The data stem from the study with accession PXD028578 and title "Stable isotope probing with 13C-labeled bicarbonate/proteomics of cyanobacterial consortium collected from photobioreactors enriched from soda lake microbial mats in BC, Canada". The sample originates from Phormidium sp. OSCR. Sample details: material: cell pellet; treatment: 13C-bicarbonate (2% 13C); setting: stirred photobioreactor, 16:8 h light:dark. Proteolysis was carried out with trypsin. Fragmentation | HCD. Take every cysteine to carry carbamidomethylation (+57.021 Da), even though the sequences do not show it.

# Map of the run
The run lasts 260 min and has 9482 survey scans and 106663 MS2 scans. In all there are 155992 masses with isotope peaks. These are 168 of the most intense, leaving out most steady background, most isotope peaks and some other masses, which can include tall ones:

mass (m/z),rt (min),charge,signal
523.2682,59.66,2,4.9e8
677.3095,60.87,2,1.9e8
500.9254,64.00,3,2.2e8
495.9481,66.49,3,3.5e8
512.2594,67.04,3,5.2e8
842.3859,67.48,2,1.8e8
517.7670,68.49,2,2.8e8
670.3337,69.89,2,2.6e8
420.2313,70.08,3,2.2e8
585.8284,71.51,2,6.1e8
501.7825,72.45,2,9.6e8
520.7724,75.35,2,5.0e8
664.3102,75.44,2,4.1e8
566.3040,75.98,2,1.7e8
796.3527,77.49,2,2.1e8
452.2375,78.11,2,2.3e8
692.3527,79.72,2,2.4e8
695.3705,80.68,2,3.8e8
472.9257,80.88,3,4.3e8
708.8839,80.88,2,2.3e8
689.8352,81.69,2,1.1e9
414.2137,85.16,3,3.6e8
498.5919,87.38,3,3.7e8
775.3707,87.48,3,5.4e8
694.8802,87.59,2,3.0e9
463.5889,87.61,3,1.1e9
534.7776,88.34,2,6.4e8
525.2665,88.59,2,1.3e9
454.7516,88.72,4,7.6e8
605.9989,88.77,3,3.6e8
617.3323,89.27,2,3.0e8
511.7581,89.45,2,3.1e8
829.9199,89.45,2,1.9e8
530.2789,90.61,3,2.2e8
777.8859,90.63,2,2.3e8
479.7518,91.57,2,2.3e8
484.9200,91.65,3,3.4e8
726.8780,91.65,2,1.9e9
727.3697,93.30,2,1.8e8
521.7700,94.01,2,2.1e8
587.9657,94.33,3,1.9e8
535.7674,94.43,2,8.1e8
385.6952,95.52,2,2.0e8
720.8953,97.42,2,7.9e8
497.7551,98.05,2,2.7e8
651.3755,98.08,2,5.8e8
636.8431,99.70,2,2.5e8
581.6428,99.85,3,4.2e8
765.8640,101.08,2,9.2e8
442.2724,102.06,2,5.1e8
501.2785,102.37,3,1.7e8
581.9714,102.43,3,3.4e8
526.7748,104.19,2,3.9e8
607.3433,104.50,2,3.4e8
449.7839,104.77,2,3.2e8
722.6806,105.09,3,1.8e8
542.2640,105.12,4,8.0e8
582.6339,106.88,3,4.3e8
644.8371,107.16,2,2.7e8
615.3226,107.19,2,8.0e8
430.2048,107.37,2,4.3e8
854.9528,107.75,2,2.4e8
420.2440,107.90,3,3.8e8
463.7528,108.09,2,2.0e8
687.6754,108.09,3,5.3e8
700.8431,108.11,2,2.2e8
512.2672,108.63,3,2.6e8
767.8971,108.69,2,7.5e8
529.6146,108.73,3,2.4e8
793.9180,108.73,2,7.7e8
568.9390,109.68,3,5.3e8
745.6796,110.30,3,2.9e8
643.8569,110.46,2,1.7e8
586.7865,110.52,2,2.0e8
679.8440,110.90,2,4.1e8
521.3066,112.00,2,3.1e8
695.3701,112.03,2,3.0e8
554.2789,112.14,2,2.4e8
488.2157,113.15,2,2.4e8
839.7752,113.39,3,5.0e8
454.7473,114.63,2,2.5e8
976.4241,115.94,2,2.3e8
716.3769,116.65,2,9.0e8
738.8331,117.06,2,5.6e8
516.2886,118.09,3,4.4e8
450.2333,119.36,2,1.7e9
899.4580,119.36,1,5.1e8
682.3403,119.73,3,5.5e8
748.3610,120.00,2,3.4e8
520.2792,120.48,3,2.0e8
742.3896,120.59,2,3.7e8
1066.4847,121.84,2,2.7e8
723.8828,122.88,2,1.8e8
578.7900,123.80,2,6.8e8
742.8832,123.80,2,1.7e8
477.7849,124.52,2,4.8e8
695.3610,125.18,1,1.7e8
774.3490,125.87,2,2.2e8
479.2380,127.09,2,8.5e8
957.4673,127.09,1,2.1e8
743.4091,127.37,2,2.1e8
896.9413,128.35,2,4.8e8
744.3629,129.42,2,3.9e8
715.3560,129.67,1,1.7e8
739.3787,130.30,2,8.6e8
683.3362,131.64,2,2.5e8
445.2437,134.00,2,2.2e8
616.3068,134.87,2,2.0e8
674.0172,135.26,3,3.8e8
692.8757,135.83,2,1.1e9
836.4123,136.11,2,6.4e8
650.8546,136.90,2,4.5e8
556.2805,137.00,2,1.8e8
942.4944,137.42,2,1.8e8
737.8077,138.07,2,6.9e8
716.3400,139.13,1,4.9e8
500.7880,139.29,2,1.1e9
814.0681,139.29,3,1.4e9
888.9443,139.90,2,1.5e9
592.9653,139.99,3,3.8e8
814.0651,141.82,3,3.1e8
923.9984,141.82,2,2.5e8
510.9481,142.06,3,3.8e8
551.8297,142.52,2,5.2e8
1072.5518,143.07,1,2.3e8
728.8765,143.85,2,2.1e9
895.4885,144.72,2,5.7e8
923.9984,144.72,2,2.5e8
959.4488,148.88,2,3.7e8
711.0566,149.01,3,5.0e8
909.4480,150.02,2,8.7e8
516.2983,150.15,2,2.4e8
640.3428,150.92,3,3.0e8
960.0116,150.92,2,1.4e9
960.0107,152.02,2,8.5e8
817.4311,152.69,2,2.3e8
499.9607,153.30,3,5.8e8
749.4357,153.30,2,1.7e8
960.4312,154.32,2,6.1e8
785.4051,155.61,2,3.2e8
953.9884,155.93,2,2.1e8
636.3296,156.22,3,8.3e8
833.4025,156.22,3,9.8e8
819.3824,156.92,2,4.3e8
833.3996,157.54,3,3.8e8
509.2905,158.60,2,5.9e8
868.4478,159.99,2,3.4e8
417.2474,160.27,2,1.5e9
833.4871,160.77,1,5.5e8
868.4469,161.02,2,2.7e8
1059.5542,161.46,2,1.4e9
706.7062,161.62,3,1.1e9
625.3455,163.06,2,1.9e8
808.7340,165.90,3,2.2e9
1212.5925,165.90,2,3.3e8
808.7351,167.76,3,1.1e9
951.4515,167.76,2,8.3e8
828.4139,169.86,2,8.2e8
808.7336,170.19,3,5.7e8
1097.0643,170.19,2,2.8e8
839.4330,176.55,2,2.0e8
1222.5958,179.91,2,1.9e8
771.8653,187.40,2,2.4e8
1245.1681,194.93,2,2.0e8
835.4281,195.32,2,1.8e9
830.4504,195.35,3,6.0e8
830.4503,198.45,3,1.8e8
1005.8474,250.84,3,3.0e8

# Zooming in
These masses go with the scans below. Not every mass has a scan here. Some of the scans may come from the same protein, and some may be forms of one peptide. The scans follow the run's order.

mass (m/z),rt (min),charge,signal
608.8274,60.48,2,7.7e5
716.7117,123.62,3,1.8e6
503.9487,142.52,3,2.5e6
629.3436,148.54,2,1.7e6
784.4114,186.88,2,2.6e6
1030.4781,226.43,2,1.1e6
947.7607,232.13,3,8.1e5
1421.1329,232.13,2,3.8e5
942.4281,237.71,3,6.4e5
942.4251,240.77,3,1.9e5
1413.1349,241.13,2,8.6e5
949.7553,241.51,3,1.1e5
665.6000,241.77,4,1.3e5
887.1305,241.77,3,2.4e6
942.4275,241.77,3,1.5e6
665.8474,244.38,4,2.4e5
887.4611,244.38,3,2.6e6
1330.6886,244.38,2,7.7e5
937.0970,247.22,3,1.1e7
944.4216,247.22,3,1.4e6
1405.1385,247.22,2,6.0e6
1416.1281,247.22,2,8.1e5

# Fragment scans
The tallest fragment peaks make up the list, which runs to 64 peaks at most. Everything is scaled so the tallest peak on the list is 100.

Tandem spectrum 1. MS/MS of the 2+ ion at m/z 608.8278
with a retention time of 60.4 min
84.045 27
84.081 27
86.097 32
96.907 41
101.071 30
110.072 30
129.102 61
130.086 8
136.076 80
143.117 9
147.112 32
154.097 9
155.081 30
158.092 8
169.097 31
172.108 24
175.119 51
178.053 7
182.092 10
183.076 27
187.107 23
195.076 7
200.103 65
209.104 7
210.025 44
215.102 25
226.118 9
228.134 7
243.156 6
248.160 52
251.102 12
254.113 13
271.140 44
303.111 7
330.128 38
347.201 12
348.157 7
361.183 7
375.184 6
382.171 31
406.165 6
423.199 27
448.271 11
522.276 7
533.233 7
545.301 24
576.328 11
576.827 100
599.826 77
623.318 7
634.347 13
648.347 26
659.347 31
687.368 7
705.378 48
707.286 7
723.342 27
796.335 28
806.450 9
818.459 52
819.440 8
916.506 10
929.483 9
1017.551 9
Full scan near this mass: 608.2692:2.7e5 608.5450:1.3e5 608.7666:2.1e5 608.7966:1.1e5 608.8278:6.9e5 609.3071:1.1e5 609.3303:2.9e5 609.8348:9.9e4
Peptide call: QAAQLEQTVTK
P(correct): 0.99
Other candidates: -
Matched peaks:
| m/z | ion |
|---|---|
| 599.826 | precursor-H2O++ |
| 200.103 | b_2 |
| 129.102 | y_1-H2O |
| 818.459 | y_7 |
| 248.160 | y_2 |
| 705.378 | y_6 |
| 271.140 | b_3 |
| 86.097 | imm. L/I |
| 147.112 | y_1 |
| 382.171 | b_4-NH3 |
| 101.071 | a_1 |
| 84.081 | imm. K-NH3 |
| 84.045 | imm. E-H2O |
| 183.076 | b_2-NH3 |
| 172.108 | a_2 |
| 254.113 | b_3-NH3 |
| 448.271 | y_4 |
| 576.328 | y_5 |
| 182.092 | b_2-H2O |
| 1017.551 | y_9 |
| 929.483 | y_8-NH3 |
| 130.086 | y_1-NH3 |
| 687.368 | y_6-H2O |
| 623.318 | b_6-H2O |

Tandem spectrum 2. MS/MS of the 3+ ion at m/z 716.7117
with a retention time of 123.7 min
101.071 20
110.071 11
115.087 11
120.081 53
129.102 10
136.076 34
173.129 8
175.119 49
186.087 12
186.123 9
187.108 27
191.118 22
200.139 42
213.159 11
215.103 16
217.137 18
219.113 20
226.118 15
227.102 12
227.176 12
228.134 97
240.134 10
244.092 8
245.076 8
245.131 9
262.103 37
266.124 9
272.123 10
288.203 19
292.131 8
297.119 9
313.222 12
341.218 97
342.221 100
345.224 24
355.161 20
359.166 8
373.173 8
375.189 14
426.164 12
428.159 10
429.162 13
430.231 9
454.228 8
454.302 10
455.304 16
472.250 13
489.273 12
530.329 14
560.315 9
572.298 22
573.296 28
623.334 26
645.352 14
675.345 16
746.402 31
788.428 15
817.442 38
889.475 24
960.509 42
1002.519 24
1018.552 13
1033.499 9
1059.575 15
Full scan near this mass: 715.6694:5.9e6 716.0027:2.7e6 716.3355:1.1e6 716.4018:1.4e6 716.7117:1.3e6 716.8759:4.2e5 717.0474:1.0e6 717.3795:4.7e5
Peptide call: IMIHQPLGGAQGQATDIEIR
P(correct): 0.99
Other candidates: -
Matched peaks:
| m/z | ion |
|---|---|
| 175.119 | y_1 |
| 817.442 | y_7 |
| 746.402 | y_6 |
| 623.334 | b_5 |
| 1002.519 | y_9 |
| 101.071 | imm. Q |
| 288.203 | y_2 |
| 217.137 | a_2 |
| 645.352 | y_5 |
| 530.329 | y_4 |
| 1018.552 | b_10 |
| 110.071 | imm. H |
| 245.131 | b_2 |

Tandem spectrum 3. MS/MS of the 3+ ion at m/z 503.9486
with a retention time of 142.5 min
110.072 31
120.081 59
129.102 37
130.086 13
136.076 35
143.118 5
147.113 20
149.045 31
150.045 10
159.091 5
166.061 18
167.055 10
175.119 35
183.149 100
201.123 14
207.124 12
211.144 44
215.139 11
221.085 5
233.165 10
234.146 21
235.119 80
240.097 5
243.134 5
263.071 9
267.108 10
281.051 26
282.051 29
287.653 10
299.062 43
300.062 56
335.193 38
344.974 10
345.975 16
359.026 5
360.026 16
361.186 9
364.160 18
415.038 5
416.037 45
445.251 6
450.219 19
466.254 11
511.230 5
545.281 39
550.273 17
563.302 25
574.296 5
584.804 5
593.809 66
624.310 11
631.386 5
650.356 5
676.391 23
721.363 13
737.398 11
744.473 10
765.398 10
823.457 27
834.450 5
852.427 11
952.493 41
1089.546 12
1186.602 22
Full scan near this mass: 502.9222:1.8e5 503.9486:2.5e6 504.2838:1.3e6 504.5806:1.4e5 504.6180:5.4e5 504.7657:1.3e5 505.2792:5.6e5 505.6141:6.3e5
Peptide call: IPLPHEFILDTSK
P(correct): 0.99
Other candidates: -
Matched peaks:
| m/z | ion |
|---|---|
| 183.149 | a_2 |
| 235.119 | internal PH |
| 593.809 | y_10++ |
| 120.081 | imm. F |
| 211.144 | b_2 |
| 952.493 | y_8 |
| 545.281 | y_9++ |
| 335.193 | y_3 |
| 129.102 | y_1-H2O |
| 110.072 | imm. H |
| 823.457 | y_7 |
| 563.302 | y_5 |
| 676.391 | y_6 |
| 1186.602 | y_10 |
| 234.146 | y_2 |
| 147.113 | y_1 |
| 450.219 | y_4 |
| 364.160 | internal PHE |
| 721.363 | internal PLPHEF |
| 130.086 | y_1-NH3 |
| 1089.546 | y_9 |
| 207.124 | internal PH-CO |
| 624.310 | internal PHEFI |
| 466.254 | y_12+++ |
| 737.398 | internal PHEFIL |
| 267.108 | internal HE |
| 574.296 | internal PLPHE |
| 511.230 | internal PHEF |
| 834.450 | b_7 |
| 584.804 | y_10-H2O++ |
| 650.356 | y_11++ |

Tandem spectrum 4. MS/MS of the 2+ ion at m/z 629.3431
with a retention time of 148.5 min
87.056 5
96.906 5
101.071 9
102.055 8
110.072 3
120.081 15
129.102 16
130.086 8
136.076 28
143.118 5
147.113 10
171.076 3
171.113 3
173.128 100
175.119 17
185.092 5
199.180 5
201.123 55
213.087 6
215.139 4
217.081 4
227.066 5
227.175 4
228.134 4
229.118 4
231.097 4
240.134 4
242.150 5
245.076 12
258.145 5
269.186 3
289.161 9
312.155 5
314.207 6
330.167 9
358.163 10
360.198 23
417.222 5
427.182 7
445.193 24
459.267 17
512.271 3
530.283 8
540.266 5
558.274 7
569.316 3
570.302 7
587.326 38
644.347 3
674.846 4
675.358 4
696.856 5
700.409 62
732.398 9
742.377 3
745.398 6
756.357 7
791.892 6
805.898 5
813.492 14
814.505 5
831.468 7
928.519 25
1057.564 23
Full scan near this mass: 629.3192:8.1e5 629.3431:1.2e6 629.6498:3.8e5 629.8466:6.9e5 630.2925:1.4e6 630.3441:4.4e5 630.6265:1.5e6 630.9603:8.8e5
Peptide call: SLEDIIQVANR
P(correct): 0.99
Other candidates: -
Matched peaks:
| m/z | ion |
|---|---|
| 173.128 | a_2 |
| 700.409 | y_6 |
| 201.123 | b_2 |
| 587.326 | y_5 |
| 928.519 | y_8 |
| 445.193 | b_4 |
| 1057.564 | y_9 |
| 360.198 | y_3 |
| 459.267 | y_4 |
| 175.119 | y_1 |
| 813.492 | y_7 |
| 245.076 | internal ED |
| 358.163 | internal LED |
| 330.167 | b_3 |
| 289.161 | y_2 |
| 101.071 | imm. Q |
| 102.055 | imm. E |
| 530.283 | a_5 |
| 427.182 | b_4-H2O |
| 558.274 | b_5 |
| 570.302 | y_5-NH3 |
| 199.180 | internal II-CO |
| 540.266 | b_5-H2O |
| 143.118 | internal VA-CO |
| 312.155 | b_3-H2O |
| 87.056 | imm. N |
| 242.150 | internal IQ |
| 227.066 | internal ED-H2O |
| 217.081 | internal ED-CO |
| 228.134 | internal QV |
| 227.175 | internal II |
| 229.118 | internal DI |
| 171.113 | internal VA |

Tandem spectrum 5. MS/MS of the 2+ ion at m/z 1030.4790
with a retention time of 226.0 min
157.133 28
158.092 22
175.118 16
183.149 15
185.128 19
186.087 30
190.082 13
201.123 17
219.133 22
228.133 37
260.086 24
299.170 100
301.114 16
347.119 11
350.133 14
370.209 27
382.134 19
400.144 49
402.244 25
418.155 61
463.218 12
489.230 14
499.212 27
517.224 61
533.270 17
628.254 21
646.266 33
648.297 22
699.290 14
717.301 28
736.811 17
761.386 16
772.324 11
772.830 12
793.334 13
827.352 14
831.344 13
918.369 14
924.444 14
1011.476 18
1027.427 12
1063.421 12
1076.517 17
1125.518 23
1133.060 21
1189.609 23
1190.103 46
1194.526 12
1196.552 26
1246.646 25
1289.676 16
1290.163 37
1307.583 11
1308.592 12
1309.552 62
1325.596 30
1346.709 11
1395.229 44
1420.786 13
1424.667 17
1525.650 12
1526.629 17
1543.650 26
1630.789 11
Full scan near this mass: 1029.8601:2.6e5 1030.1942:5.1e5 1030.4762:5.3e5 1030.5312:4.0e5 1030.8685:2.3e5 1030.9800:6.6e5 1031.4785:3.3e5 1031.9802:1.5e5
Peptide call: SGDSAVEANSYLDYAINALS
P(correct): 0.99
Other candidates: -
Matched peaks:
| m/z | ion |
|---|---|
| 299.170 | internal AIN |
| 1309.552 | b_13 |
| 418.155 | b_5 |
| 517.224 | b_6 |
| 400.144 | b_5-H2O |
| 646.266 | b_7 |
| 717.301 | b_8 |
| 499.212 | b_6-H2O |
| 370.209 | internal AINA |
| 1543.650 | b_15 |
| 260.086 | b_3 |
| 219.133 | y_2 |
| 628.254 | b_7-H2O |
| 201.123 | y_2-H2O |
| 1526.629 | b_15-NH3 |
| 489.230 | a_6 |
| 699.290 | b_8-H2O |
| 350.133 | internal DYA |
| 918.369 | b_10 |
| 831.344 | b_9 |
| 463.218 | internal LDYA |
| 1525.650 | b_15-H2O |
| 1194.526 | b_12 |
| 1063.421 | b_11-H2O |
| 347.119 | b_4 |

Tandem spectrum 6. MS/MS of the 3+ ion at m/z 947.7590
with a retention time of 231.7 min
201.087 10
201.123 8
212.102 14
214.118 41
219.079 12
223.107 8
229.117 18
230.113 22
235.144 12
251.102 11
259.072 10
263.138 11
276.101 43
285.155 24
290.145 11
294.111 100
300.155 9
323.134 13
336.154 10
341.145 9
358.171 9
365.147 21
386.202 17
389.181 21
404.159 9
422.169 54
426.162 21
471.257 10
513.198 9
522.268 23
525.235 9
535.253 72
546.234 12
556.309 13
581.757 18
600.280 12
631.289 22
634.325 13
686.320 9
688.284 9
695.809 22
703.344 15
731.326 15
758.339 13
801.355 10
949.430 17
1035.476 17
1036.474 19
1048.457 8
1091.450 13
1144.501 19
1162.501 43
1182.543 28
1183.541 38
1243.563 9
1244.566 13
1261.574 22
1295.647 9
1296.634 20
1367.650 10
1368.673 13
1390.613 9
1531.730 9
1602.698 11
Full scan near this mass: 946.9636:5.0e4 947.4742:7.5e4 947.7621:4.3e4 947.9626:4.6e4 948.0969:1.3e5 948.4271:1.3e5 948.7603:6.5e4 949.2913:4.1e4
Peptide call: NVATGLM[Oxidation]SADDAVEAASYFDYVIGAM[Oxidation]Q
P(correct): 0.99
Other candidates: -
Matched peaks:
| m/z | ion |
|---|---|
| 294.111 | y_2 |
| 535.253 | y_5 |
| 422.169 | y_4 |
| 1162.501 | b_12 |
| 276.101 | y_2-H2O |
| 214.118 | b_2 |
| 285.155 | b_3 |
| 230.113 | y_2-CH4SO |
| 1261.574 | b_13 |
| 389.181 | internal IGAM[Oxidation] |
| 426.162 | internal YFD |
| 365.147 | y_3 |
| 1144.501 | b_12-H2O |
| 229.117 | internal VE |
| 386.202 | b_4 |
| 703.344 | b_7 |
| 556.309 | b_6 |
| 634.325 | y_6 |
| 1244.566 | b_13-H2O isotope |
| 235.144 | internal YV-CO |
| 219.079 | internal AM[Oxidation] |
| 263.138 | internal YV |
| 251.102 | internal SY |
| 1602.698 | b_17-NH3 |
| 471.257 | y_5-CH4SO |
| 201.087 | internal EA |
| 1390.613 | b_14 |
| 686.320 | b_7-NH3 |
| 300.155 | internal AVE |
| 525.235 | internal FDYV |
| 404.159 | y_4-H2O |
| 1243.563 | b_13-H2O |
| 358.171 | y_4-CH4SO |
| 513.198 | internal SYFD |
| 201.123 | internal VE-CO |
| 223.107 | internal SY-CO |

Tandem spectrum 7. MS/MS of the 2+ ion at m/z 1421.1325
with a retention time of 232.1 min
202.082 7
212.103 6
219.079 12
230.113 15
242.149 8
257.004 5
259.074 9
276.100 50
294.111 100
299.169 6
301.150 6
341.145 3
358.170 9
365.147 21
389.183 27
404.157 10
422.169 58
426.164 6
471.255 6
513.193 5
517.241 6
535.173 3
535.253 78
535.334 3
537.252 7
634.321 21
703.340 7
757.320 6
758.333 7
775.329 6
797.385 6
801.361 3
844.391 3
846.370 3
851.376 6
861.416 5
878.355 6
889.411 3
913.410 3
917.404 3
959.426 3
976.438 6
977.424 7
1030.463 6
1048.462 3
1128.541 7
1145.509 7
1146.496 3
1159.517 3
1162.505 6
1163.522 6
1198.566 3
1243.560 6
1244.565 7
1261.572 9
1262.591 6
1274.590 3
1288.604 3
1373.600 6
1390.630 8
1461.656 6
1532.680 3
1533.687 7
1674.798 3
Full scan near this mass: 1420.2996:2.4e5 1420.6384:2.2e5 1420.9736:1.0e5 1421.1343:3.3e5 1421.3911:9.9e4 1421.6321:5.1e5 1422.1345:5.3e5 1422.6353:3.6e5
Same neutral mass as scan 6, in a different charge state and at about the same time. Shared peaks include scan 6's b_7, b_12, b_13, y_2, y_3, y_4, y_5 and y_6.
Peptide call: NVATGLM[Oxidation]SADDAVEAASYFDYVIGAM[Oxidation]Q
P(correct): 0.99
Other candidates: -
Matched peaks:
| m/z | ion |
|---|---|
| 294.111 | y_2 |
| 535.253 | y_5 |
| 422.169 | y_4 |
| 276.100 | y_2-H2O |
| 389.183 | internal IGAM[Oxidation] |
| 365.147 | y_3 |
| 634.321 | y_6 |
| 230.113 | y_2-CH4SO |
| 219.079 | internal AM[Oxidation] |
| 404.157 | y_4-H2O |
| 1261.572 | b_13 |
| 358.170 | y_4-CH4SO |
| 242.149 | internal IGA |
| 1244.565 | b_13-H2O isotope |
| 703.340 | b_7 |
| 471.255 | y_5-CH4SO |
| 1461.656 | b_15 |
| 1162.505 | b_12 |
| 301.150 | y_3-CH4SO |
| 1243.560 | b_13-H2O |
| 426.164 | internal YFD |
| 797.385 | y_7 |
| 976.438 | b_10 |
| 1373.600 | b_14-NH3 |
| 861.416 | b_9 |
| 513.193 | internal SYFD |
| 1532.680 | b_16 |
| 844.391 | b_9-NH3 |

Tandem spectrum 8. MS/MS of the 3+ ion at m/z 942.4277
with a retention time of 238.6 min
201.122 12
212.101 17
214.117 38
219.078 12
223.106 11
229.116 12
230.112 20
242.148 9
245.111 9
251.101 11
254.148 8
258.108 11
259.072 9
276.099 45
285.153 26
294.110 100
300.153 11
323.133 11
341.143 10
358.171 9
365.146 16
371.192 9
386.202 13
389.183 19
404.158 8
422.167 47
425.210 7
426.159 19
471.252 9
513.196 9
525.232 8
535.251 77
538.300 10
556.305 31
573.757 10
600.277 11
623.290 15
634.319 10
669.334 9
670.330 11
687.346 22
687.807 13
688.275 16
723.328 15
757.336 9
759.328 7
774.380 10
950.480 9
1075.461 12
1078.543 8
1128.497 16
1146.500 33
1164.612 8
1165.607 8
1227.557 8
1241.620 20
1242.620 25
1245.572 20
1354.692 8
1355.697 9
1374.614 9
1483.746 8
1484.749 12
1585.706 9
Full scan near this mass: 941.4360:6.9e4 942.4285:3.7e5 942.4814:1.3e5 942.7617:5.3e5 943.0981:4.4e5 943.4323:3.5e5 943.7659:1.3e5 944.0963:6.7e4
Relative to scan 7, this peptide measures about 15.99 Da lighter. Recurring here: scan 7's y_2, y_3, y_4, y_5 and y_6. Moved by the same mass: scan 7's b_7 to 687.346, b_12 to 1146.500, b_13 to 1245.572.
Peptide call: NVATGLMSADDAVEAASYFDYVIGAM[Oxidation]Q
P(correct): 0.99
Other candidates: -
Matched peaks:
| m/z | ion |
|---|---|
| 294.110 | y_2 |
| 535.251 | y_5 |
| 422.167 | y_4 |
| 276.099 | y_2-H2O |
| 214.117 | b_2 |
| 1146.500 | b_12 |
| 556.305 | b_6 |
| 285.153 | b_3 |
| 687.346 | b_7 |
| 1245.572 | b_13 |
| 230.112 | y_2-CH4SO |
| 389.183 | internal GLMS |
| 1128.497 | b_12-H2O |
| 365.146 | y_3 |
| 386.202 | b_4 |
| 219.078 | internal MS |
| 1075.461 | b_11 |
| 201.122 | internal VE-CO |
| 229.116 | internal VE |
| 251.101 | internal SY |
| 300.153 | internal AVE |
| 223.106 | internal SY-CO |
| 634.319 | y_6 |
| 774.380 | b_8 |
| 538.300 | b_6-H2O |
| 371.192 | internal AVEA |
| 471.252 | y_5-CH4SO |
| 1374.614 | b_14 |
| 1585.706 | b_17-H2O |
| 242.148 | internal IGA |
| 669.334 | b_7-H2O |
| 358.171 | y_4-CH4SO |
| 513.196 | internal SYFD |
| 525.232 | internal FDYV |
| 1227.557 | b_13-H2O |
| 404.158 | y_4-H2O |
| 425.210 | b_5-H2O |

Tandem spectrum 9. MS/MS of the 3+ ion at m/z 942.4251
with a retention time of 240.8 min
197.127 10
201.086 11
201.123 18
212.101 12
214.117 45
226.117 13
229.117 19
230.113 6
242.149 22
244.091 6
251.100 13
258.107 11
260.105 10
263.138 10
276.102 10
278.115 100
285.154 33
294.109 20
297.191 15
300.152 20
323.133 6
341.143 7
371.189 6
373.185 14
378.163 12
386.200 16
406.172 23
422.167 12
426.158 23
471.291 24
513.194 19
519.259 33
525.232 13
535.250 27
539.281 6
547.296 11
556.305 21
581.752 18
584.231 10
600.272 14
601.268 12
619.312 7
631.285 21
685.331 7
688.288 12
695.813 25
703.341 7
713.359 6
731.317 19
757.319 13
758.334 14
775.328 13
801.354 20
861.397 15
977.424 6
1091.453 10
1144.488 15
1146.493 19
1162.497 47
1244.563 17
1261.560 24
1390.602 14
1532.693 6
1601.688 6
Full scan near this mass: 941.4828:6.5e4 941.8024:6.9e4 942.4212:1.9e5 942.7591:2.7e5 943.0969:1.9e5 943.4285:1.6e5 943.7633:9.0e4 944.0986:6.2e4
Same precursor as scan 8, but 2 min later. A modification may sit on another residue here, which would move the fragments between the two sites. The peaks in common include that scan's b_2, b_3, b_4 and b_6.
Peptide call: NVATGLM[Oxidation]SADDAVEAASYFDYVIGAMQ
P(correct): 0.99
Other candidates: -
Matched peaks:
| m/z | ion |
|---|---|
| 278.115 | y_2 |
| 1162.497 | b_12 |
| 214.117 | b_2 |
| 285.154 | b_3 |
| 519.259 | y_5 |
| 1261.560 | b_13 |
| 406.172 | y_4 |
| 242.149 | internal IGA |
| 556.305 | b_6 |
| 300.152 | internal AVE |
| 229.117 | internal VE |
| 513.194 | internal SYFD |
| 201.123 | internal VE-CO |
| 386.200 | b_4 |
| 1144.488 | b_12-H2O |
| 861.397 | b_9 |
| 1390.602 | b_14 |
| 373.185 | internal IGAM |
| 251.100 | internal SY |
| 525.232 | internal FDYV |
| 212.101 | internal ATG-H2O |
| 378.163 | internal DYV |
| 201.086 | internal EA |
| 263.138 | internal YV |
| 260.105 | y_2-H2O |
| 1091.453 | b_11 |
| 685.331 | b_7-H2O |
| 703.341 | b_7 |
| 539.281 | b_6-NH3 |
| 371.189 | internal AVEA |
| 1601.688 | b_17-H2O |
| 1532.693 | b_16 |
| 230.113 | internal ATG |

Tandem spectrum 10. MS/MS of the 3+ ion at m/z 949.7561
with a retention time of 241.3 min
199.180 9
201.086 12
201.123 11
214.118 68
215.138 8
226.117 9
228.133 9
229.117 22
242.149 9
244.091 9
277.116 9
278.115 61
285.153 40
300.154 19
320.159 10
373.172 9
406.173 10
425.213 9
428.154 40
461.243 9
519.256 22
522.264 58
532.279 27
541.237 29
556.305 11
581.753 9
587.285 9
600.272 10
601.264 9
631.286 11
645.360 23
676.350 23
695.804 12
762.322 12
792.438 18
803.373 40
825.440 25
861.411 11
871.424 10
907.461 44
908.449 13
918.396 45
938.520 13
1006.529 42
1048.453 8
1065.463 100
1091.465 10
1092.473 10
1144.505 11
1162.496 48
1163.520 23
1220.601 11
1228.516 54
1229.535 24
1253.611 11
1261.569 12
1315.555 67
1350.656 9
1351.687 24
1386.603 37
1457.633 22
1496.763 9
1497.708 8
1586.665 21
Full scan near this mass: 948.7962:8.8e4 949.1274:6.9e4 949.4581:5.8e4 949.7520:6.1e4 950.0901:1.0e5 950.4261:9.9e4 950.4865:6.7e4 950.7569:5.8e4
Against scan 6, the neutral mass is about 5.99 Da heavier. Shared peaks include scan 6's b_2, b_3, b_6, b_12 and b_13.
Peptide call: NVATGLM[Oxidation]SADDAVEAASYFDYVIGAMQ with a sodium ion in place of a proton (+21.982 Da); the site is not settled
P(correct): 0.90
Other candidates: -
Matched peaks:
| m/z | ion |
|---|---|
| 1065.463 | y_9 |
| 214.118 | b_2 |
| 1315.555 | y_11 |
| 278.115 | y_2 |
| 1228.516 | y_10 |
| 1162.496 | b_12 |
| 918.396 | y_8 |
| 285.153 | b_3 |
| 1386.603 | y_12 |
| 519.256 | y_5 |
| 1457.633 | y_13 |
| 229.117 | internal VE |
| 1586.665 | y_14 |
| 300.154 | internal AVE |
| 201.086 | internal EA |
| 1261.569 | b_13 |
| 556.305 | b_6 |
| 861.411 | b_9 |
| 201.123 | internal VE-CO |
| 1092.473 | b_11 isotope |
| 1091.465 | b_11 |
| 406.173 | y_4 |
| 242.149 | internal IGA |
| 425.213 | b_5-H2O |

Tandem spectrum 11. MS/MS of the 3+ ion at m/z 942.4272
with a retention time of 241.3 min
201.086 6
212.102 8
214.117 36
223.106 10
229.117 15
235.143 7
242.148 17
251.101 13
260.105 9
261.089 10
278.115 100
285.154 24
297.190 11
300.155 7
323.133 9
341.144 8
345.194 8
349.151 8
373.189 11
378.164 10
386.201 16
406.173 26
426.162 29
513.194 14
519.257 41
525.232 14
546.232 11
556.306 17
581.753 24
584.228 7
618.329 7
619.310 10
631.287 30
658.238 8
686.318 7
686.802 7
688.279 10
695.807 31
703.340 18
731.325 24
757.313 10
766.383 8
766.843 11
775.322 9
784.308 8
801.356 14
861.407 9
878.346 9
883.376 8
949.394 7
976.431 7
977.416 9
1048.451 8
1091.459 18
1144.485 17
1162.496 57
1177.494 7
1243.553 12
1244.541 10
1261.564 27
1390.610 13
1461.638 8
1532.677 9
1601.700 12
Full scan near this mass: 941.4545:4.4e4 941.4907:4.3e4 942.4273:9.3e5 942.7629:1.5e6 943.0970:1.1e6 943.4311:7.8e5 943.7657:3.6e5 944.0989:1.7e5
Same precursor as scan 8, but 3 min later. A modification may sit on another residue here, which would move the fragments between the two sites. The peaks in common include scan 8's b_2, b_3, b_4 and b_6.
Peptide call: NVATGLM[Oxidation]SADDAVEAASYFDYVIGAMQ
P(correct): 0.99
Other candidates: -
Matched peaks:
| m/z | ion |
|---|---|
| 278.115 | y_2 |
| 1162.496 | b_12 |
| 519.257 | y_5 |
| 214.117 | b_2 |
| 426.162 | internal YFD |
| 1261.564 | b_13 |
| 406.173 | y_4 |
| 285.154 | b_3 |
| 1091.459 | b_11 |
| 703.340 | b_7 |
| 556.306 | b_6 |
| 1144.485 | b_12-H2O |
| 242.148 | internal IGA |
| 386.201 | b_4 |
| 229.117 | internal VE |
| 513.194 | internal SYFD |
| 525.232 | internal FDYV |
| 1390.610 | b_14 |
| 251.101 | internal SY |
| 1243.553 | b_13-H2O |
| 1601.700 | b_17-H2O |
| 373.189 | internal IGAM |
| 223.106 | internal SY-CO |
| 378.164 | internal DYV |
| 261.089 | y_2-NH3 |
| 1244.541 | b_13-NH3 |
| 1532.677 | b_16 |
| 260.105 | y_2-H2O |
| 861.407 | b_9 |
| 349.151 | y_3 |
| 1461.638 | b_15 |
| 686.318 | b_7-NH3 |
| 300.155 | internal AVE |
| 976.431 | b_10 |
| 618.329 | y_6 |
| 201.086 | internal EA |

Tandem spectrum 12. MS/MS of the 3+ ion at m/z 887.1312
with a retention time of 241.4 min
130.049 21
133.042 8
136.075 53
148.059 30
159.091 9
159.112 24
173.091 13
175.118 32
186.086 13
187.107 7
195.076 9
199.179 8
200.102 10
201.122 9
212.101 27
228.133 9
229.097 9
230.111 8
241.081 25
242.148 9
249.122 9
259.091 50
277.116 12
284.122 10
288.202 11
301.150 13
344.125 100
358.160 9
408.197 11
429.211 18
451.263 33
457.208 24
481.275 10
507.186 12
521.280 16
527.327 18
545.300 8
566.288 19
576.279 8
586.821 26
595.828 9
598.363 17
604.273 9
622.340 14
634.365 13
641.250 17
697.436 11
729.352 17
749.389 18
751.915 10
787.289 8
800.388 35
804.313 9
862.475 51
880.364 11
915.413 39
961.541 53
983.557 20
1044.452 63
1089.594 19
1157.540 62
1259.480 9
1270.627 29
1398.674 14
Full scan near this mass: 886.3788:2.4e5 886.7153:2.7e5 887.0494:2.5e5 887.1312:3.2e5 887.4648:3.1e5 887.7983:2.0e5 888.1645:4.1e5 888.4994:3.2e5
Peptide call: NGVHIIDLVQTAQLLEDAYDYLR
P(correct): 0.99
Other candidates: -
Matched peaks:
| m/z | ion |
|---|---|
| 1044.452 | y_8 |
| 1157.540 | y_9 |
| 961.541 | b_9 |
| 136.075 | imm. Y |
| 862.475 | b_8 |
| 915.413 | y_7 |
| 800.388 | y_6 |
| 451.263 | y_3 |
| 175.118 | y_1 |
| 1270.627 | y_10 |
| 212.101 | internal QT-H2O |
| 586.821 | b_11-H2O++ |
| 1089.594 | b_10 |
| 566.288 | y_4 |
| 749.389 | b_7 |
| 729.352 | y_5 |
| 521.280 | b_5 |
| 1398.674 | y_11 |
| 622.340 | b_12-H2O++ |
| 173.091 | internal TA |
| 634.365 | b_6 |
| 301.150 | internal QTA |
| 408.197 | b_4 |
| 288.202 | y_2 |
| 200.102 | internal AQ |
| 751.915 | b_14++ |
| 481.275 | b_9++ |
| 595.828 | b_11++ |
| 242.148 | internal QL |
| 228.133 | internal VQ |
| 358.160 | internal LED |
| 230.111 | internal QT |
| 545.300 | b_10++ |

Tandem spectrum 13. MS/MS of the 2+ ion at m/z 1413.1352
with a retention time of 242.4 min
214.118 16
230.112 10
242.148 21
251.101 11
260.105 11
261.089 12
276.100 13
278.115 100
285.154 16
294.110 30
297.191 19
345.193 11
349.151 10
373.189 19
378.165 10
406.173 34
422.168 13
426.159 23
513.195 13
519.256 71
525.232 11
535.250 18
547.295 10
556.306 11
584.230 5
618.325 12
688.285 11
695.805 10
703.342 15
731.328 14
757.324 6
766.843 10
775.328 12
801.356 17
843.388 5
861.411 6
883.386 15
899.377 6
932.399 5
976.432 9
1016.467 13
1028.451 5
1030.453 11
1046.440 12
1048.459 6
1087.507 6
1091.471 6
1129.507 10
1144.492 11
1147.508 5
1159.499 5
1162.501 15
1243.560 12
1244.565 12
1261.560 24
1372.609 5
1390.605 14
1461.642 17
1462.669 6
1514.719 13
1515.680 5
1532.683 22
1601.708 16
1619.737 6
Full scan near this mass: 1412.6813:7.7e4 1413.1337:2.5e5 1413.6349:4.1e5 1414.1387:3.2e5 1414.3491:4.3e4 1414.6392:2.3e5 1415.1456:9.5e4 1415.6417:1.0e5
The same neutral mass as scan 9, at another charge, but 2 min later. Shared peaks include that scan's b_11, b_12, b_13, b_14, b_16, y_2, y_4 and y_5.
Peptide call: NVATGLM[Oxidation]SADDAVEAASYFDYVIGAMQ
P(correct): 0.99
Other candidates: -
Matched peaks:
| m/z | ion |
|---|---|
| 278.115 | y_2 |
| 519.256 | y_5 |
| 406.173 | y_4 |
| 1261.560 | b_13 |
| 1532.683 | b_16 |
| 242.148 | internal IGA |
| 373.189 | internal IGAM |
| 1461.642 | b_15 |
| 214.118 | b_2 |
| 1601.708 | b_17-H2O |
| 285.154 | b_3 |
| 1162.501 | b_12 |
| 703.342 | b_7 |
| 1390.605 | b_14 |
| 513.195 | internal SYFD |
| 1244.565 | b_13-H2O isotope |
| 618.325 | y_6 |
| 261.089 | y_2-NH3 |
| 1243.560 | b_13-H2O |
| 1144.492 | b_12-H2O |
| 525.232 | internal FDYV |
| 260.105 | y_2-H2O |
| 556.306 | b_6 |
| 251.101 | internal SY |
| 349.151 | y_3 |
| 230.112 | internal ATG |
| 378.165 | internal DYV |
| 976.432 | b_10 |
| 861.411 | b_9 |
| 1091.471 | b_11 |
| 1372.609 | b_14-H2O |

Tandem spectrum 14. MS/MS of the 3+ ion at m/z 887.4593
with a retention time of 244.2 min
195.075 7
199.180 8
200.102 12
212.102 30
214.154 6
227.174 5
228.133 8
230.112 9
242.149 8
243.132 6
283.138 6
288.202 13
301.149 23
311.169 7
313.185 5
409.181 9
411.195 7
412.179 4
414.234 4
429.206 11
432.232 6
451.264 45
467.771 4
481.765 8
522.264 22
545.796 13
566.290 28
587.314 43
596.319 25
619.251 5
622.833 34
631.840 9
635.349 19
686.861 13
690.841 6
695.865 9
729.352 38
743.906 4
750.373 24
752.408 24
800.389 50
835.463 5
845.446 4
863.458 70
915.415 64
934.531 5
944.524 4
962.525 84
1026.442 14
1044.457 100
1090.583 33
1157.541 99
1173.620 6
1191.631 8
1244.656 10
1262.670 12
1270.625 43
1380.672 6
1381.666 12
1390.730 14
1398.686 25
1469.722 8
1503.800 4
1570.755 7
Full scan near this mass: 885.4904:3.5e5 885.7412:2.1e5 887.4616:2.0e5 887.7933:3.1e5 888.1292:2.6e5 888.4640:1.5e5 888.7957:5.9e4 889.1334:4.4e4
Relative to scan 12, this peptide measures about 0.98 Da heavier. Recurring here: that scan's y_4, y_5, y_6, y_7, y_8, y_9, y_10 and y_11. Shifted by that mass: that scan's b_4 to 409.181, b_5 to 522.264, b_6 to 635.349, b_7 to 750.373, b_8 to 863.458.
Peptide call: N[Deamidated]GVHIIDLVQTAQLLEDAYDYLR
P(correct): 0.80
Other candidates: -
Matched peaks:
| m/z | ion |
|---|---|
| 1044.457 | y_8 |
| 1157.541 | y_9 |
| 962.525 | b_9 |
| 863.458 | b_8 |
| 915.415 | y_7 |
| 800.389 | y_6 |
| 451.264 | y_3 |
| 587.314 | b_11-H2O++ |
| 1270.625 | y_10 |
| 729.352 | y_5 |
| 622.833 | b_12-H2O++ |
| 1090.583 | b_10 |
| 212.102 | internal QT-H2O |
| 566.290 | y_4 |
| 1398.686 | y_11 |
| 596.319 | b_11++ |
| 750.373 | b_7 |
| 752.408 | b_14++ |
| 301.149 | internal QTA |
| 522.264 | b_5 |
| 635.349 | b_6 |
| 1026.442 | y_8-H2O |
| 1390.730 | b_13 |
| 288.202 | y_2 |
| 686.861 | b_13-H2O++ |
| 545.796 | b_10++ |
| 1262.670 | b_12 |
| 1381.666 | y_11-NH3 |
| 200.102 | internal AQ |
| 429.206 | internal QTAQ |
| 1244.656 | y_21++ |
| 409.181 | b_4 |
| 695.865 | b_13++ |
| 230.112 | internal QT |
| 631.840 | b_12++ |
| 228.133 | internal VQ |
| 481.765 | b_9++ |
| 199.180 | internal II-CO |
| 242.149 | internal QL |
| 1191.631 | b_11 |
| 1469.722 | y_12 |
| 1570.755 | y_13 |
| 432.232 | b_8++ |
| 1173.620 | b_11-H2O |
| 283.138 | internal QTA-H2O |
| 1380.672 | y_11-H2O |
| 243.132 | internal LE |
| 690.841 | y_11-H2O++ |
| 214.154 | internal QL-CO |
| 227.174 | internal II |
| 313.185 | internal AQL |
| 934.531 | a_9 |
| 835.463 | a_8 |
| 845.446 | b_8-H2O |
| 1503.800 | b_14 |
| 414.234 | internal TAQL |
| 944.524 | b_9-H2O |

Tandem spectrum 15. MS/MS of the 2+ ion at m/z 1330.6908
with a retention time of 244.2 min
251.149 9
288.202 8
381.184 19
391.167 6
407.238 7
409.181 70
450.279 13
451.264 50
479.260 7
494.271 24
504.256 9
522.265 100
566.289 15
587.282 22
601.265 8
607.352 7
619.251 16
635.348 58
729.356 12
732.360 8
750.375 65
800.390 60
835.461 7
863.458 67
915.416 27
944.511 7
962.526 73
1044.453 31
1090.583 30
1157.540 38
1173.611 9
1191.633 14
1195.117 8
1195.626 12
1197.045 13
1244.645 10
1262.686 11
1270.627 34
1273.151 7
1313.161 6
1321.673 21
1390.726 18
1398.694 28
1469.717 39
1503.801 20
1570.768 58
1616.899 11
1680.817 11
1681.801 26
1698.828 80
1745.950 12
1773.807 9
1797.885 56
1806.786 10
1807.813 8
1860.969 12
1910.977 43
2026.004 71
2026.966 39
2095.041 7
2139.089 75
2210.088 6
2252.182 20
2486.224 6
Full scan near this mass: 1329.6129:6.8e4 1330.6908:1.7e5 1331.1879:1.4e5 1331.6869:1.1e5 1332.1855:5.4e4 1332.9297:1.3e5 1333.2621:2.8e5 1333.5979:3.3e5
Against scan 12, this peptide measures about 1.00 Da heavier. Shared peaks include scan 12's y_4, y_5, y_6, y_7, y_8, y_9, y_10 and y_11. Moved by the same mass: that scan's b_5 to 522.265, b_6 to 635.348, b_7 to 750.375, b_8 to 863.458, b_9 to 962.526.
Peptide call: N[Deamidated]GVHIIDLVQTAQLLEDAYDYLR
P(correct): 0.90
Other candidates: -
Matched peaks:
| m/z | ion |
|---|---|
| 522.265 | b_5 |
| 1698.828 | y_14 |
| 2139.089 | y_18 |
| 962.526 | b_9 |
| 2026.004 | y_17 |
| 409.181 | b_4 |
| 863.458 | b_8 |
| 750.375 | b_7 |
| 800.390 | y_6 |
| 1570.768 | y_13 |
| 635.348 | b_6 |
| 1797.885 | y_15 |
| 451.264 | y_3 |
| 1910.977 | y_16 |
| 1469.717 | y_12 |
| 1157.540 | y_9 |
| 1270.627 | y_10 |
| 1044.453 | y_8 |
| 1090.583 | b_10 |
| 1398.694 | y_11 |
| 915.416 | y_7 |
| 1681.801 | y_14-NH3 |
| 494.271 | a_5 |
| 1321.673 | precursor-H2O++ |
| 2252.182 | y_19 |
| 1503.801 | b_14 |
| 381.184 | a_4 |
| 1390.726 | b_13 |
| 566.289 | y_4 |
| 1191.633 | b_11 |
| 1195.626 | y_20++ isotope |
| 729.356 | y_5 |
| 1745.950 | b_16 |
| 1860.969 | b_17 |
| 1680.817 | y_14-H2O |
| 1616.899 | b_15 |
| 1244.645 | y_21++ |
| 1173.611 | b_11-H2O |
| 504.256 | b_5-H2O |
| 251.149 | internal HI |
| 288.202 | y_2 |
| 732.360 | b_7-H2O |
| 1195.117 | y_20++ |
| 607.352 | a_6 |
| 944.511 | b_9-H2O |
| 1273.151 | y_22++ |
| 407.238 | internal GVHI |
| 835.461 | a_8 |
| 479.260 | internal HIID |
| 2210.088 | b_20 |
| 2486.224 | b_22 |
| 391.167 | b_4-H2O |

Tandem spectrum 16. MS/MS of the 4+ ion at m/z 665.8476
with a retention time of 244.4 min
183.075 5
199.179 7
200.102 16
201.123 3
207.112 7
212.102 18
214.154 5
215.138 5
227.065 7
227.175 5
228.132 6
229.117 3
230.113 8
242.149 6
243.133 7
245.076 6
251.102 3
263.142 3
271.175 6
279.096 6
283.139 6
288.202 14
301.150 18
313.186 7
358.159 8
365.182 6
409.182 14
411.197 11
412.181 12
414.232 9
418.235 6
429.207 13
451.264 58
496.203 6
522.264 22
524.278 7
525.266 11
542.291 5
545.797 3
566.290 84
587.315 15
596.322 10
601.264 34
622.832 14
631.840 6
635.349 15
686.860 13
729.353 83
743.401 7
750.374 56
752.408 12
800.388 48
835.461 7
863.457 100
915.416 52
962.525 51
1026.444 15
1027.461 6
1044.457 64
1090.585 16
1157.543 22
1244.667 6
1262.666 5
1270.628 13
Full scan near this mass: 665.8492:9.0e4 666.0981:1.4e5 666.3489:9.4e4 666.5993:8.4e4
The same neutral mass as scan 15, at another charge and at about the same time. Shared peaks include scan 15's y_3, y_4, y_5, y_6, y_7, y_8, y_9 and y_10.
Peptide call: N[Deamidated]GVHIIDLVQTAQLLEDAYDYLR
P(correct): 0.90
Other candidates: -
Matched peaks:
| m/z | ion |
|---|---|
| 863.457 | b_8 |
| 566.290 | y_4 |
| 729.353 | y_5 |
| 1044.457 | y_8 |
| 451.264 | y_3 |
| 750.374 | b_7 |
| 915.416 | y_7 |
| 962.525 | b_9 |
| 800.388 | y_6 |
| 1157.543 | y_9 |
| 522.264 | b_5 |
| 212.102 | internal QT-H2O |
| 301.150 | internal QTA |
| 1090.585 | b_10 |
| 200.102 | internal AQ |
| 635.349 | b_6 |
| 1026.444 | y_8-H2O |
| 587.315 | b_11-H2O++ |
| 409.182 | b_4 |
| 288.202 | y_2 |
| 622.832 | b_12-H2O++ |
| 686.860 | b_13-H2O++ |
| 429.207 | internal QTAQ |
| 1270.628 | y_10 |
| 752.408 | b_14++ |
| 596.322 | b_11++ |
| 414.232 | internal TAQL |
| 358.159 | internal LED |
| 230.113 | internal QT |
| 243.133 | internal LE |
| 227.065 | internal ED-H2O |
| 835.461 | a_8 |
| 199.179 | internal II-CO |
| 743.401 | b_14-H2O++ |
| 313.186 | internal AQL |
| 228.132 | internal VQ |
| 279.096 | internal YD |
| 283.139 | internal QTA-H2O |
| 242.149 | internal QL |
| 245.076 | internal ED |
| 271.175 | y_2-NH3 |
| 631.840 | b_12++ |
| 365.182 | y_5++ |
| 227.175 | internal II |
| 214.154 | internal QL-CO |
| 1262.666 | b_12 |
| 215.138 | internal LE-CO |
| 545.797 | b_10++ |
| 229.117 | internal ID |
| 251.102 | internal YD-CO |
| 201.123 | internal ID-CO |

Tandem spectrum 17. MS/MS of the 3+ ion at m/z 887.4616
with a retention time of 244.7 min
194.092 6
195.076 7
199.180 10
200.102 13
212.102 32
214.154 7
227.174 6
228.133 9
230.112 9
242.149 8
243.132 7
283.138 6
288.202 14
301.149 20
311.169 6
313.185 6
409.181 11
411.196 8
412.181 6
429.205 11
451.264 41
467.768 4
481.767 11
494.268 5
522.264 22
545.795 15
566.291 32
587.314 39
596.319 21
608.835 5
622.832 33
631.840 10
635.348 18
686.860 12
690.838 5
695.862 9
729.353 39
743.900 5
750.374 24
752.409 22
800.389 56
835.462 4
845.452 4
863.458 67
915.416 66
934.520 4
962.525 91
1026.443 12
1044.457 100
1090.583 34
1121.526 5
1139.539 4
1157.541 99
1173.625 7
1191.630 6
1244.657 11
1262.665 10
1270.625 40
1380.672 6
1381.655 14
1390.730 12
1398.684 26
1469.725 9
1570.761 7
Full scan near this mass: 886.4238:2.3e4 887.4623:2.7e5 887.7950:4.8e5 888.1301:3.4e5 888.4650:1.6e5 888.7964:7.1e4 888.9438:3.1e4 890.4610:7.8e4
The same neutral mass as scan 16, in a different charge state and at about the same time. The peaks in common include that scan's y_3, y_4, y_5, y_6, y_7, y_8, y_9 and y_10.
Peptide call: N[Deamidated]GVHIIDLVQTAQLLEDAYDYLR
P(correct): 0.75
Other candidates: -
Matched peaks:
| m/z | ion |
|---|---|
| 1044.457 | y_8 |
| 1157.541 | y_9 |
| 962.525 | b_9 |
| 863.458 | b_8 |
| 915.416 | y_7 |
| 800.389 | y_6 |
| 451.264 | y_3 |
| 1270.625 | y_10 |
| 729.353 | y_5 |
| 587.314 | b_11-H2O++ |
| 1090.583 | b_10 |
| 622.832 | b_12-H2O++ |
| 212.102 | internal QT-H2O |
| 566.291 | y_4 |
| 1398.684 | y_11 |
| 750.374 | b_7 |
| 752.409 | b_14++ |
| 522.264 | b_5 |
| 596.319 | b_11++ |
| 301.149 | internal QTA |
| 635.348 | b_6 |
| 545.795 | b_10++ |
| 1381.655 | y_11-NH3 |
| 288.202 | y_2 |
| 200.102 | internal AQ |
| 1026.443 | y_8-H2O |
| 1390.730 | b_13 |
| 686.860 | b_13-H2O++ |
| 481.767 | b_9++ |
| 409.181 | b_4 |
| 429.205 | internal QTAQ |
| 1244.657 | y_21++ |
| 1262.665 | b_12 |
| 199.180 | internal II-CO |
| 631.840 | b_12++ |
| 695.862 | b_13++ |
| 230.112 | internal QT |
| 228.133 | internal VQ |
| 1469.725 | y_12 |
| 242.149 | internal QL |
| 1570.761 | y_13 |
| 1173.625 | b_11-H2O |
| 243.132 | internal LE |
| 214.154 | internal QL-CO |
| 1380.672 | y_11-H2O |
| 283.138 | internal QTA-H2O |
| 1191.630 | b_11 |
| 313.185 | internal AQL |
| 227.174 | internal II |
| 743.900 | b_14-NH3++ |
| 690.838 | y_11-H2O++ |
| 494.268 | a_5 |
| 1139.539 | y_9-H2O |
| 845.452 | b_8-H2O |
| 835.462 | a_8 |

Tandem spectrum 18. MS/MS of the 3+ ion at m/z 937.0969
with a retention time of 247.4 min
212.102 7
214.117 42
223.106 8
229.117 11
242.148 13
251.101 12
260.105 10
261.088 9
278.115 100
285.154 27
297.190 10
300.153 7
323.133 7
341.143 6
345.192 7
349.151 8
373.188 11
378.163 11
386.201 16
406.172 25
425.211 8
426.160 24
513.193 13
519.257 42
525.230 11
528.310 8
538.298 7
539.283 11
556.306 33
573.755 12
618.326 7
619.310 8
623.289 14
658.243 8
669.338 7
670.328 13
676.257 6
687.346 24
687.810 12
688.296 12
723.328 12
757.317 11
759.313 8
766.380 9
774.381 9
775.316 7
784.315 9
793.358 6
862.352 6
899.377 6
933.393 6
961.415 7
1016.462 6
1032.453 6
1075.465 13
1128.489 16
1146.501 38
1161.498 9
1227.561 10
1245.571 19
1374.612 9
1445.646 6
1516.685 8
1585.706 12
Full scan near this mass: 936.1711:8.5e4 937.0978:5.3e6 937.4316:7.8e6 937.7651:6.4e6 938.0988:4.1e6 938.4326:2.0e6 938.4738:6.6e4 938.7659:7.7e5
Compared with scan 9, the neutral mass is about 15.98 Da lighter. The peaks in common include that scan's b_2, b_3, b_4, b_6, y_2, y_4 and y_5. Moved by the same mass: scan 9's b_7 to 687.346, b_11 to 1075.465, b_12 to 1146.501, b_13 to 1245.571, b_14 to 1374.612.
Peptide call: NVATGLMSADDAVEAASYFDYVIGAMQ
P(correct): 0.99
Other candidates: -
Matched peaks:
| m/z | ion |
|---|---|
| 278.115 | y_2 |
| 519.257 | y_5 |
| 214.117 | b_2 |
| 1146.501 | b_12 |
| 556.306 | b_6 |
| 285.154 | b_3 |
| 406.172 | y_4 |
| 687.346 | b_7 |
| 426.160 | internal YFD |
| 1245.571 | b_13 |
| 386.201 | b_4 |
| 1128.489 | b_12-H2O |
| 513.193 | internal SYFD |
| 242.148 | internal IGA |
| 1075.465 | b_11 |
| 251.101 | internal SY |
| 1585.706 | b_17-H2O |
| 539.283 | b_6-NH3 |
| 373.188 | internal IGAM |
| 229.117 | internal VE |
| 525.230 | internal FDYV |
| 378.163 | internal DYV |
| 260.105 | y_2-H2O |
| 1227.561 | b_13-H2O |
| 1374.612 | b_14 |
| 261.088 | y_2-NH3 |
| 774.381 | b_8 |
| 349.151 | y_3 |
| 425.211 | b_5-H2O |
| 223.106 | internal SY-CO |
| 528.310 | a_6 |
| 1516.685 | b_16 |
| 538.298 | b_6-H2O |
| 300.153 | internal AVE |
| 618.326 | y_6 |
| 669.338 | b_7-H2O |
| 1445.646 | b_15 |

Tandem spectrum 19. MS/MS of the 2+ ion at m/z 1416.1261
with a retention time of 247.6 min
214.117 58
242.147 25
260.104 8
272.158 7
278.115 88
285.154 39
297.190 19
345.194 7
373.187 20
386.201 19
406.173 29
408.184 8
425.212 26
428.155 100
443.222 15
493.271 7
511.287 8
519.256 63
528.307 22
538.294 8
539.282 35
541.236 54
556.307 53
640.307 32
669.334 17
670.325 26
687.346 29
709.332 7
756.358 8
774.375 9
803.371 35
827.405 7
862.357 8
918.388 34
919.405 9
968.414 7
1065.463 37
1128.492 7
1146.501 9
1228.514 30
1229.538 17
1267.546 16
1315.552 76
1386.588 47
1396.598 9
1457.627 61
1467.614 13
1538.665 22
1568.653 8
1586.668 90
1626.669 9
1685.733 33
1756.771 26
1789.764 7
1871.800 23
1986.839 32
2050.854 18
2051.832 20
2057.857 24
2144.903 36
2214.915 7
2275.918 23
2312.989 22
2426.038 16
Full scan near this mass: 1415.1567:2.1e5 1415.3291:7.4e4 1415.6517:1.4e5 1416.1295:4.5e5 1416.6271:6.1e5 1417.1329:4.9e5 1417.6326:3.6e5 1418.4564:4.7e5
Compared with scan 10, this peptide measures about 16.01 Da lighter. Recurring here: scan 10's y_5, y_8, y_9, y_10, y_11, y_12, y_13 and y_14. Shifted by that mass: scan 10's b_12 to 1146.501.
Peptide call: NVATGLMSADDAVEAASYFDYVIGAMQ with a sodium ion in place of a proton (+21.982 Da) (unlocalised)
P(correct): 0.90
Other candidates: -
Matched peaks:
| m/z | ion |
|---|---|
| 1586.668 | y_14 |
| 278.115 | y_2 |
| 1315.552 | y_11 |
| 519.256 | y_5 |
| 1457.627 | y_13 |
| 214.117 | b_2 |
| 556.307 | b_6 |
| 1386.588 | y_12 |
| 285.154 | b_3 |
| 1065.463 | y_9 |
| 2144.903 | y_20 |
| 539.282 | b_6-NH3 |
| 918.388 | y_8 |
| 1685.733 | y_15 |
| 1986.839 | y_18 |
| 1228.514 | y_10 |
| 687.346 | b_7 |
| 406.173 | y_4 |
| 1756.771 | y_16 |
| 425.212 | b_5-H2O |
| 670.325 | b_7-NH3 |
| 242.147 | internal IGA |
| 2057.857 | y_19 |
| 1871.800 | y_17 |
| 2275.918 | y_21 |
| 2312.989 | b_22 |
| 528.307 | a_6 |
| 373.187 | internal IGAM |
| 386.201 | b_4 |
| 2050.854 | b_20 |
| 669.334 | b_7-H2O |
| 443.222 | b_5 |
| 774.375 | b_8 |
| 1146.501 | b_12 |
| 1568.653 | y_14-H2O |
| 538.294 | b_6-H2O |
| 756.358 | b_8-H2O |
| 260.104 | y_2-H2O |
| 827.405 | b_9-H2O |
| 272.158 | internal VAT |
| 1128.492 | b_12-H2O |

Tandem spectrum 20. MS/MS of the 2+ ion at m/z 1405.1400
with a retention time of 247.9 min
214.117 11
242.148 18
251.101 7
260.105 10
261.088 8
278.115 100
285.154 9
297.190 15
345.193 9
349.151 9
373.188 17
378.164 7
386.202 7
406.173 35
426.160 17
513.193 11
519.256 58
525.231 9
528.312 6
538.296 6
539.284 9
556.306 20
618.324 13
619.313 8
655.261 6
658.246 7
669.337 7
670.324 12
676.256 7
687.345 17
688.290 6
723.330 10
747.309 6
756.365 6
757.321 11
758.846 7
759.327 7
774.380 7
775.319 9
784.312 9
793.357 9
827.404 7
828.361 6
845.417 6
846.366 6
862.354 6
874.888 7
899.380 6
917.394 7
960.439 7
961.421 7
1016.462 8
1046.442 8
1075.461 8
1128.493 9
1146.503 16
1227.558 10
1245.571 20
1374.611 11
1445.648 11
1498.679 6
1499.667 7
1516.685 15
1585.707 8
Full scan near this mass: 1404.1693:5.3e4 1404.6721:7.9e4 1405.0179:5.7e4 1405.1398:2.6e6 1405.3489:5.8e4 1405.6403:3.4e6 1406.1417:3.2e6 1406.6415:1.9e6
The same neutral mass as scan 18, in a different charge state. Recurring here: scan 18's b_14, b_15, b_16, y_2, y_3, y_4, y_5 and y_6.
Peptide call: NVATGLMSADDAVEAASYFDYVIGAMQ
P(correct): 0.99
Other candidates: -
Matched peaks:
| m/z | ion |
|---|---|
| 278.115 | y_2 |
| 519.256 | y_5 |
| 406.173 | y_4 |
| 1245.571 | b_13 |
| 556.306 | b_6 |
| 242.148 | internal IGA |
| 687.345 | b_7 |
| 373.188 | internal IGAM |
| 1146.503 | b_12 |
| 1516.685 | b_16 |
| 618.324 | y_6 |
| 670.324 | b_7-NH3 |
| 1374.611 | b_14 |
| 214.117 | b_2 |
| 1445.648 | b_15 |
| 513.193 | internal SYFD |
| 1227.558 | b_13-H2O |
| 260.105 | y_2-H2O |
| 1128.493 | b_12-H2O |
| 539.284 | b_6-NH3 |
| 349.151 | y_3 |
| 525.231 | internal FDYV |
| 285.154 | b_3 |
| 1585.707 | b_17-H2O |
| 261.088 | y_2-NH3 |
| 1075.461 | b_11 |
| 827.404 | b_9-H2O |
| 774.380 | b_8 |
| 378.164 | internal DYV |
| 251.101 | internal SY |
| 386.202 | b_4 |
| 669.337 | b_7-H2O |
| 1499.667 | b_16-NH3 |
| 960.439 | b_10 |
| 1498.679 | b_16-H2O |
| 845.417 | b_9 |
| 528.312 | a_6 |
| 538.296 | b_6-H2O |
| 756.365 | b_8-H2O |

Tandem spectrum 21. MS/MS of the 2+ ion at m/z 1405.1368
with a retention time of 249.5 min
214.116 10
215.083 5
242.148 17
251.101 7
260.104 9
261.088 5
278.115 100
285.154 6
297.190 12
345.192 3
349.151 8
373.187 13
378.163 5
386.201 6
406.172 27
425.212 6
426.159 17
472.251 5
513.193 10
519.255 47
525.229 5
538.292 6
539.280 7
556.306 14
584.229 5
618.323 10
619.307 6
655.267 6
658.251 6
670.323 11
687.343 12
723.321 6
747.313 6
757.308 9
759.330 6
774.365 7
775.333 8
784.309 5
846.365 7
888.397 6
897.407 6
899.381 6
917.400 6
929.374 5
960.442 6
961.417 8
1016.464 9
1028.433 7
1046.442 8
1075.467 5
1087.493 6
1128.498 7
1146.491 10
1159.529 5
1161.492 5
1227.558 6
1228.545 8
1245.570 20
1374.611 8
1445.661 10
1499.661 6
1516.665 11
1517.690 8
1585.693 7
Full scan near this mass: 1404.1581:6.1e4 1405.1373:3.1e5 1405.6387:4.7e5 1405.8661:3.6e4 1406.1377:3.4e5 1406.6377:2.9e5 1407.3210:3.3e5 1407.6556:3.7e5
Same precursor as scan 20, but 2 min later. The peaks in common include scan 20's b_14, b_15, b_16, y_2, y_3, y_4, y_5 and y_6.
Peptide call: NVATGLMSADDAVEAASYFDYVIGAMQ
P(correct): 0.99
Other candidates: -
Matched peaks:
| m/z | ion |
|---|---|
| 278.115 | y_2 |
| 519.255 | y_5 |
| 406.172 | y_4 |
| 1245.570 | b_13 |
| 426.159 | internal YFD |
| 242.148 | internal IGA |
| 556.306 | b_6 |
| 373.187 | internal IGAM |
| 687.343 | b_7 |
| 1516.665 | b_16 |
| 670.323 | b_7-NH3 |
| 1445.661 | b_15 |
| 1146.491 | b_12 |
| 513.193 | internal SYFD |
| 618.323 | y_6 |
| 214.116 | b_2 |
| 260.104 | y_2-H2O |
| 1374.611 | b_14 |
| 1228.545 | b_13-NH3 |
| 349.151 | y_3 |
| 1585.693 | b_17-H2O |
| 1128.498 | b_12-H2O |
| 251.101 | internal SY |
| 539.280 | b_6-NH3 |
| 285.154 | b_3 |
| 425.212 | b_5-H2O |
| 386.201 | b_4 |
| 538.292 | b_6-H2O |
| 960.442 | b_10 |
| 1227.558 | b_13-H2O |
| 1499.661 | b_16-NH3 |
| 525.229 | internal FDYV |
| 378.163 | internal DYV |
| 261.088 | y_2-NH3 |
| 1075.467 | b_11 |

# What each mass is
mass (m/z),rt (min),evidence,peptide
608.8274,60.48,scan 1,QAAQLEQTVTK
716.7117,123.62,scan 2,IMIHQPLGGAQGQATDIEIR
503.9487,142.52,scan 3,IPLPHEFILDTSK
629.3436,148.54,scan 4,SLEDIIQVANR
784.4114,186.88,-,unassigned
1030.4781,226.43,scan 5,SGDSAVEANSYLDYAINALS
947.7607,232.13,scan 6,NVATGLM[Oxidation]SADDAVEAASYFDYVIGAM[Oxidation]Q
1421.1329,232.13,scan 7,NVATGLM[Oxidation]SADDAVEAASYFDYVIGAM[Oxidation]Q
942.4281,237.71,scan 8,NVATGLMSADDAVEAASYFDYVIGAM[Oxidation]Q
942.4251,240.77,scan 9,NVATGLM[Oxidation]SADDAVEAASYFDYVIGAMQ
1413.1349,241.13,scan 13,NVATGLM[Oxidation]SADDAVEAASYFDYVIGAMQ
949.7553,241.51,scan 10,NVATGLM[Oxidation]SADDAVEAASYFDYVIGAMQ with a sodium ion in place of a proton (+21.982 Da) (unlocalised)
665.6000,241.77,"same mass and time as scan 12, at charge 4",NGVHIIDLVQTAQLLEDAYDYLR
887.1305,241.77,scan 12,NGVHIIDLVQTAQLLEDAYDYLR
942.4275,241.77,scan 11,NVATGLM[Oxidation]SADDAVEAASYFDYVIGAMQ
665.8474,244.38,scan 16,N[Deamidated]GVHIIDLVQTAQLLEDAYDYLR
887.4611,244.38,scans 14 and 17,N[Deamidated]GVHIIDLVQTAQLLEDAYDYLR (uncertain)
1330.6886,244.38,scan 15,N[Deamidated]GVHIIDLVQTAQLLEDAYDYLR
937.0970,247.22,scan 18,NVATGLMSADDAVEAASYFDYVIGAMQ
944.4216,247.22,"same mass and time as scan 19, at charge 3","NVATGLMSADDAVEAASYFDYVIGAMQ and a sodium ion in place of a proton (+21.982 Da), position not fixed by the fragments"
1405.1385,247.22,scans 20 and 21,NVATGLMSADDAVEAASYFDYVIGAMQ
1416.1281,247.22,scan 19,NVATGLMSADDAVEAASYFDYVIGAMQ with a sodium ion in place of a proton (+21.982 Da); the site is not settled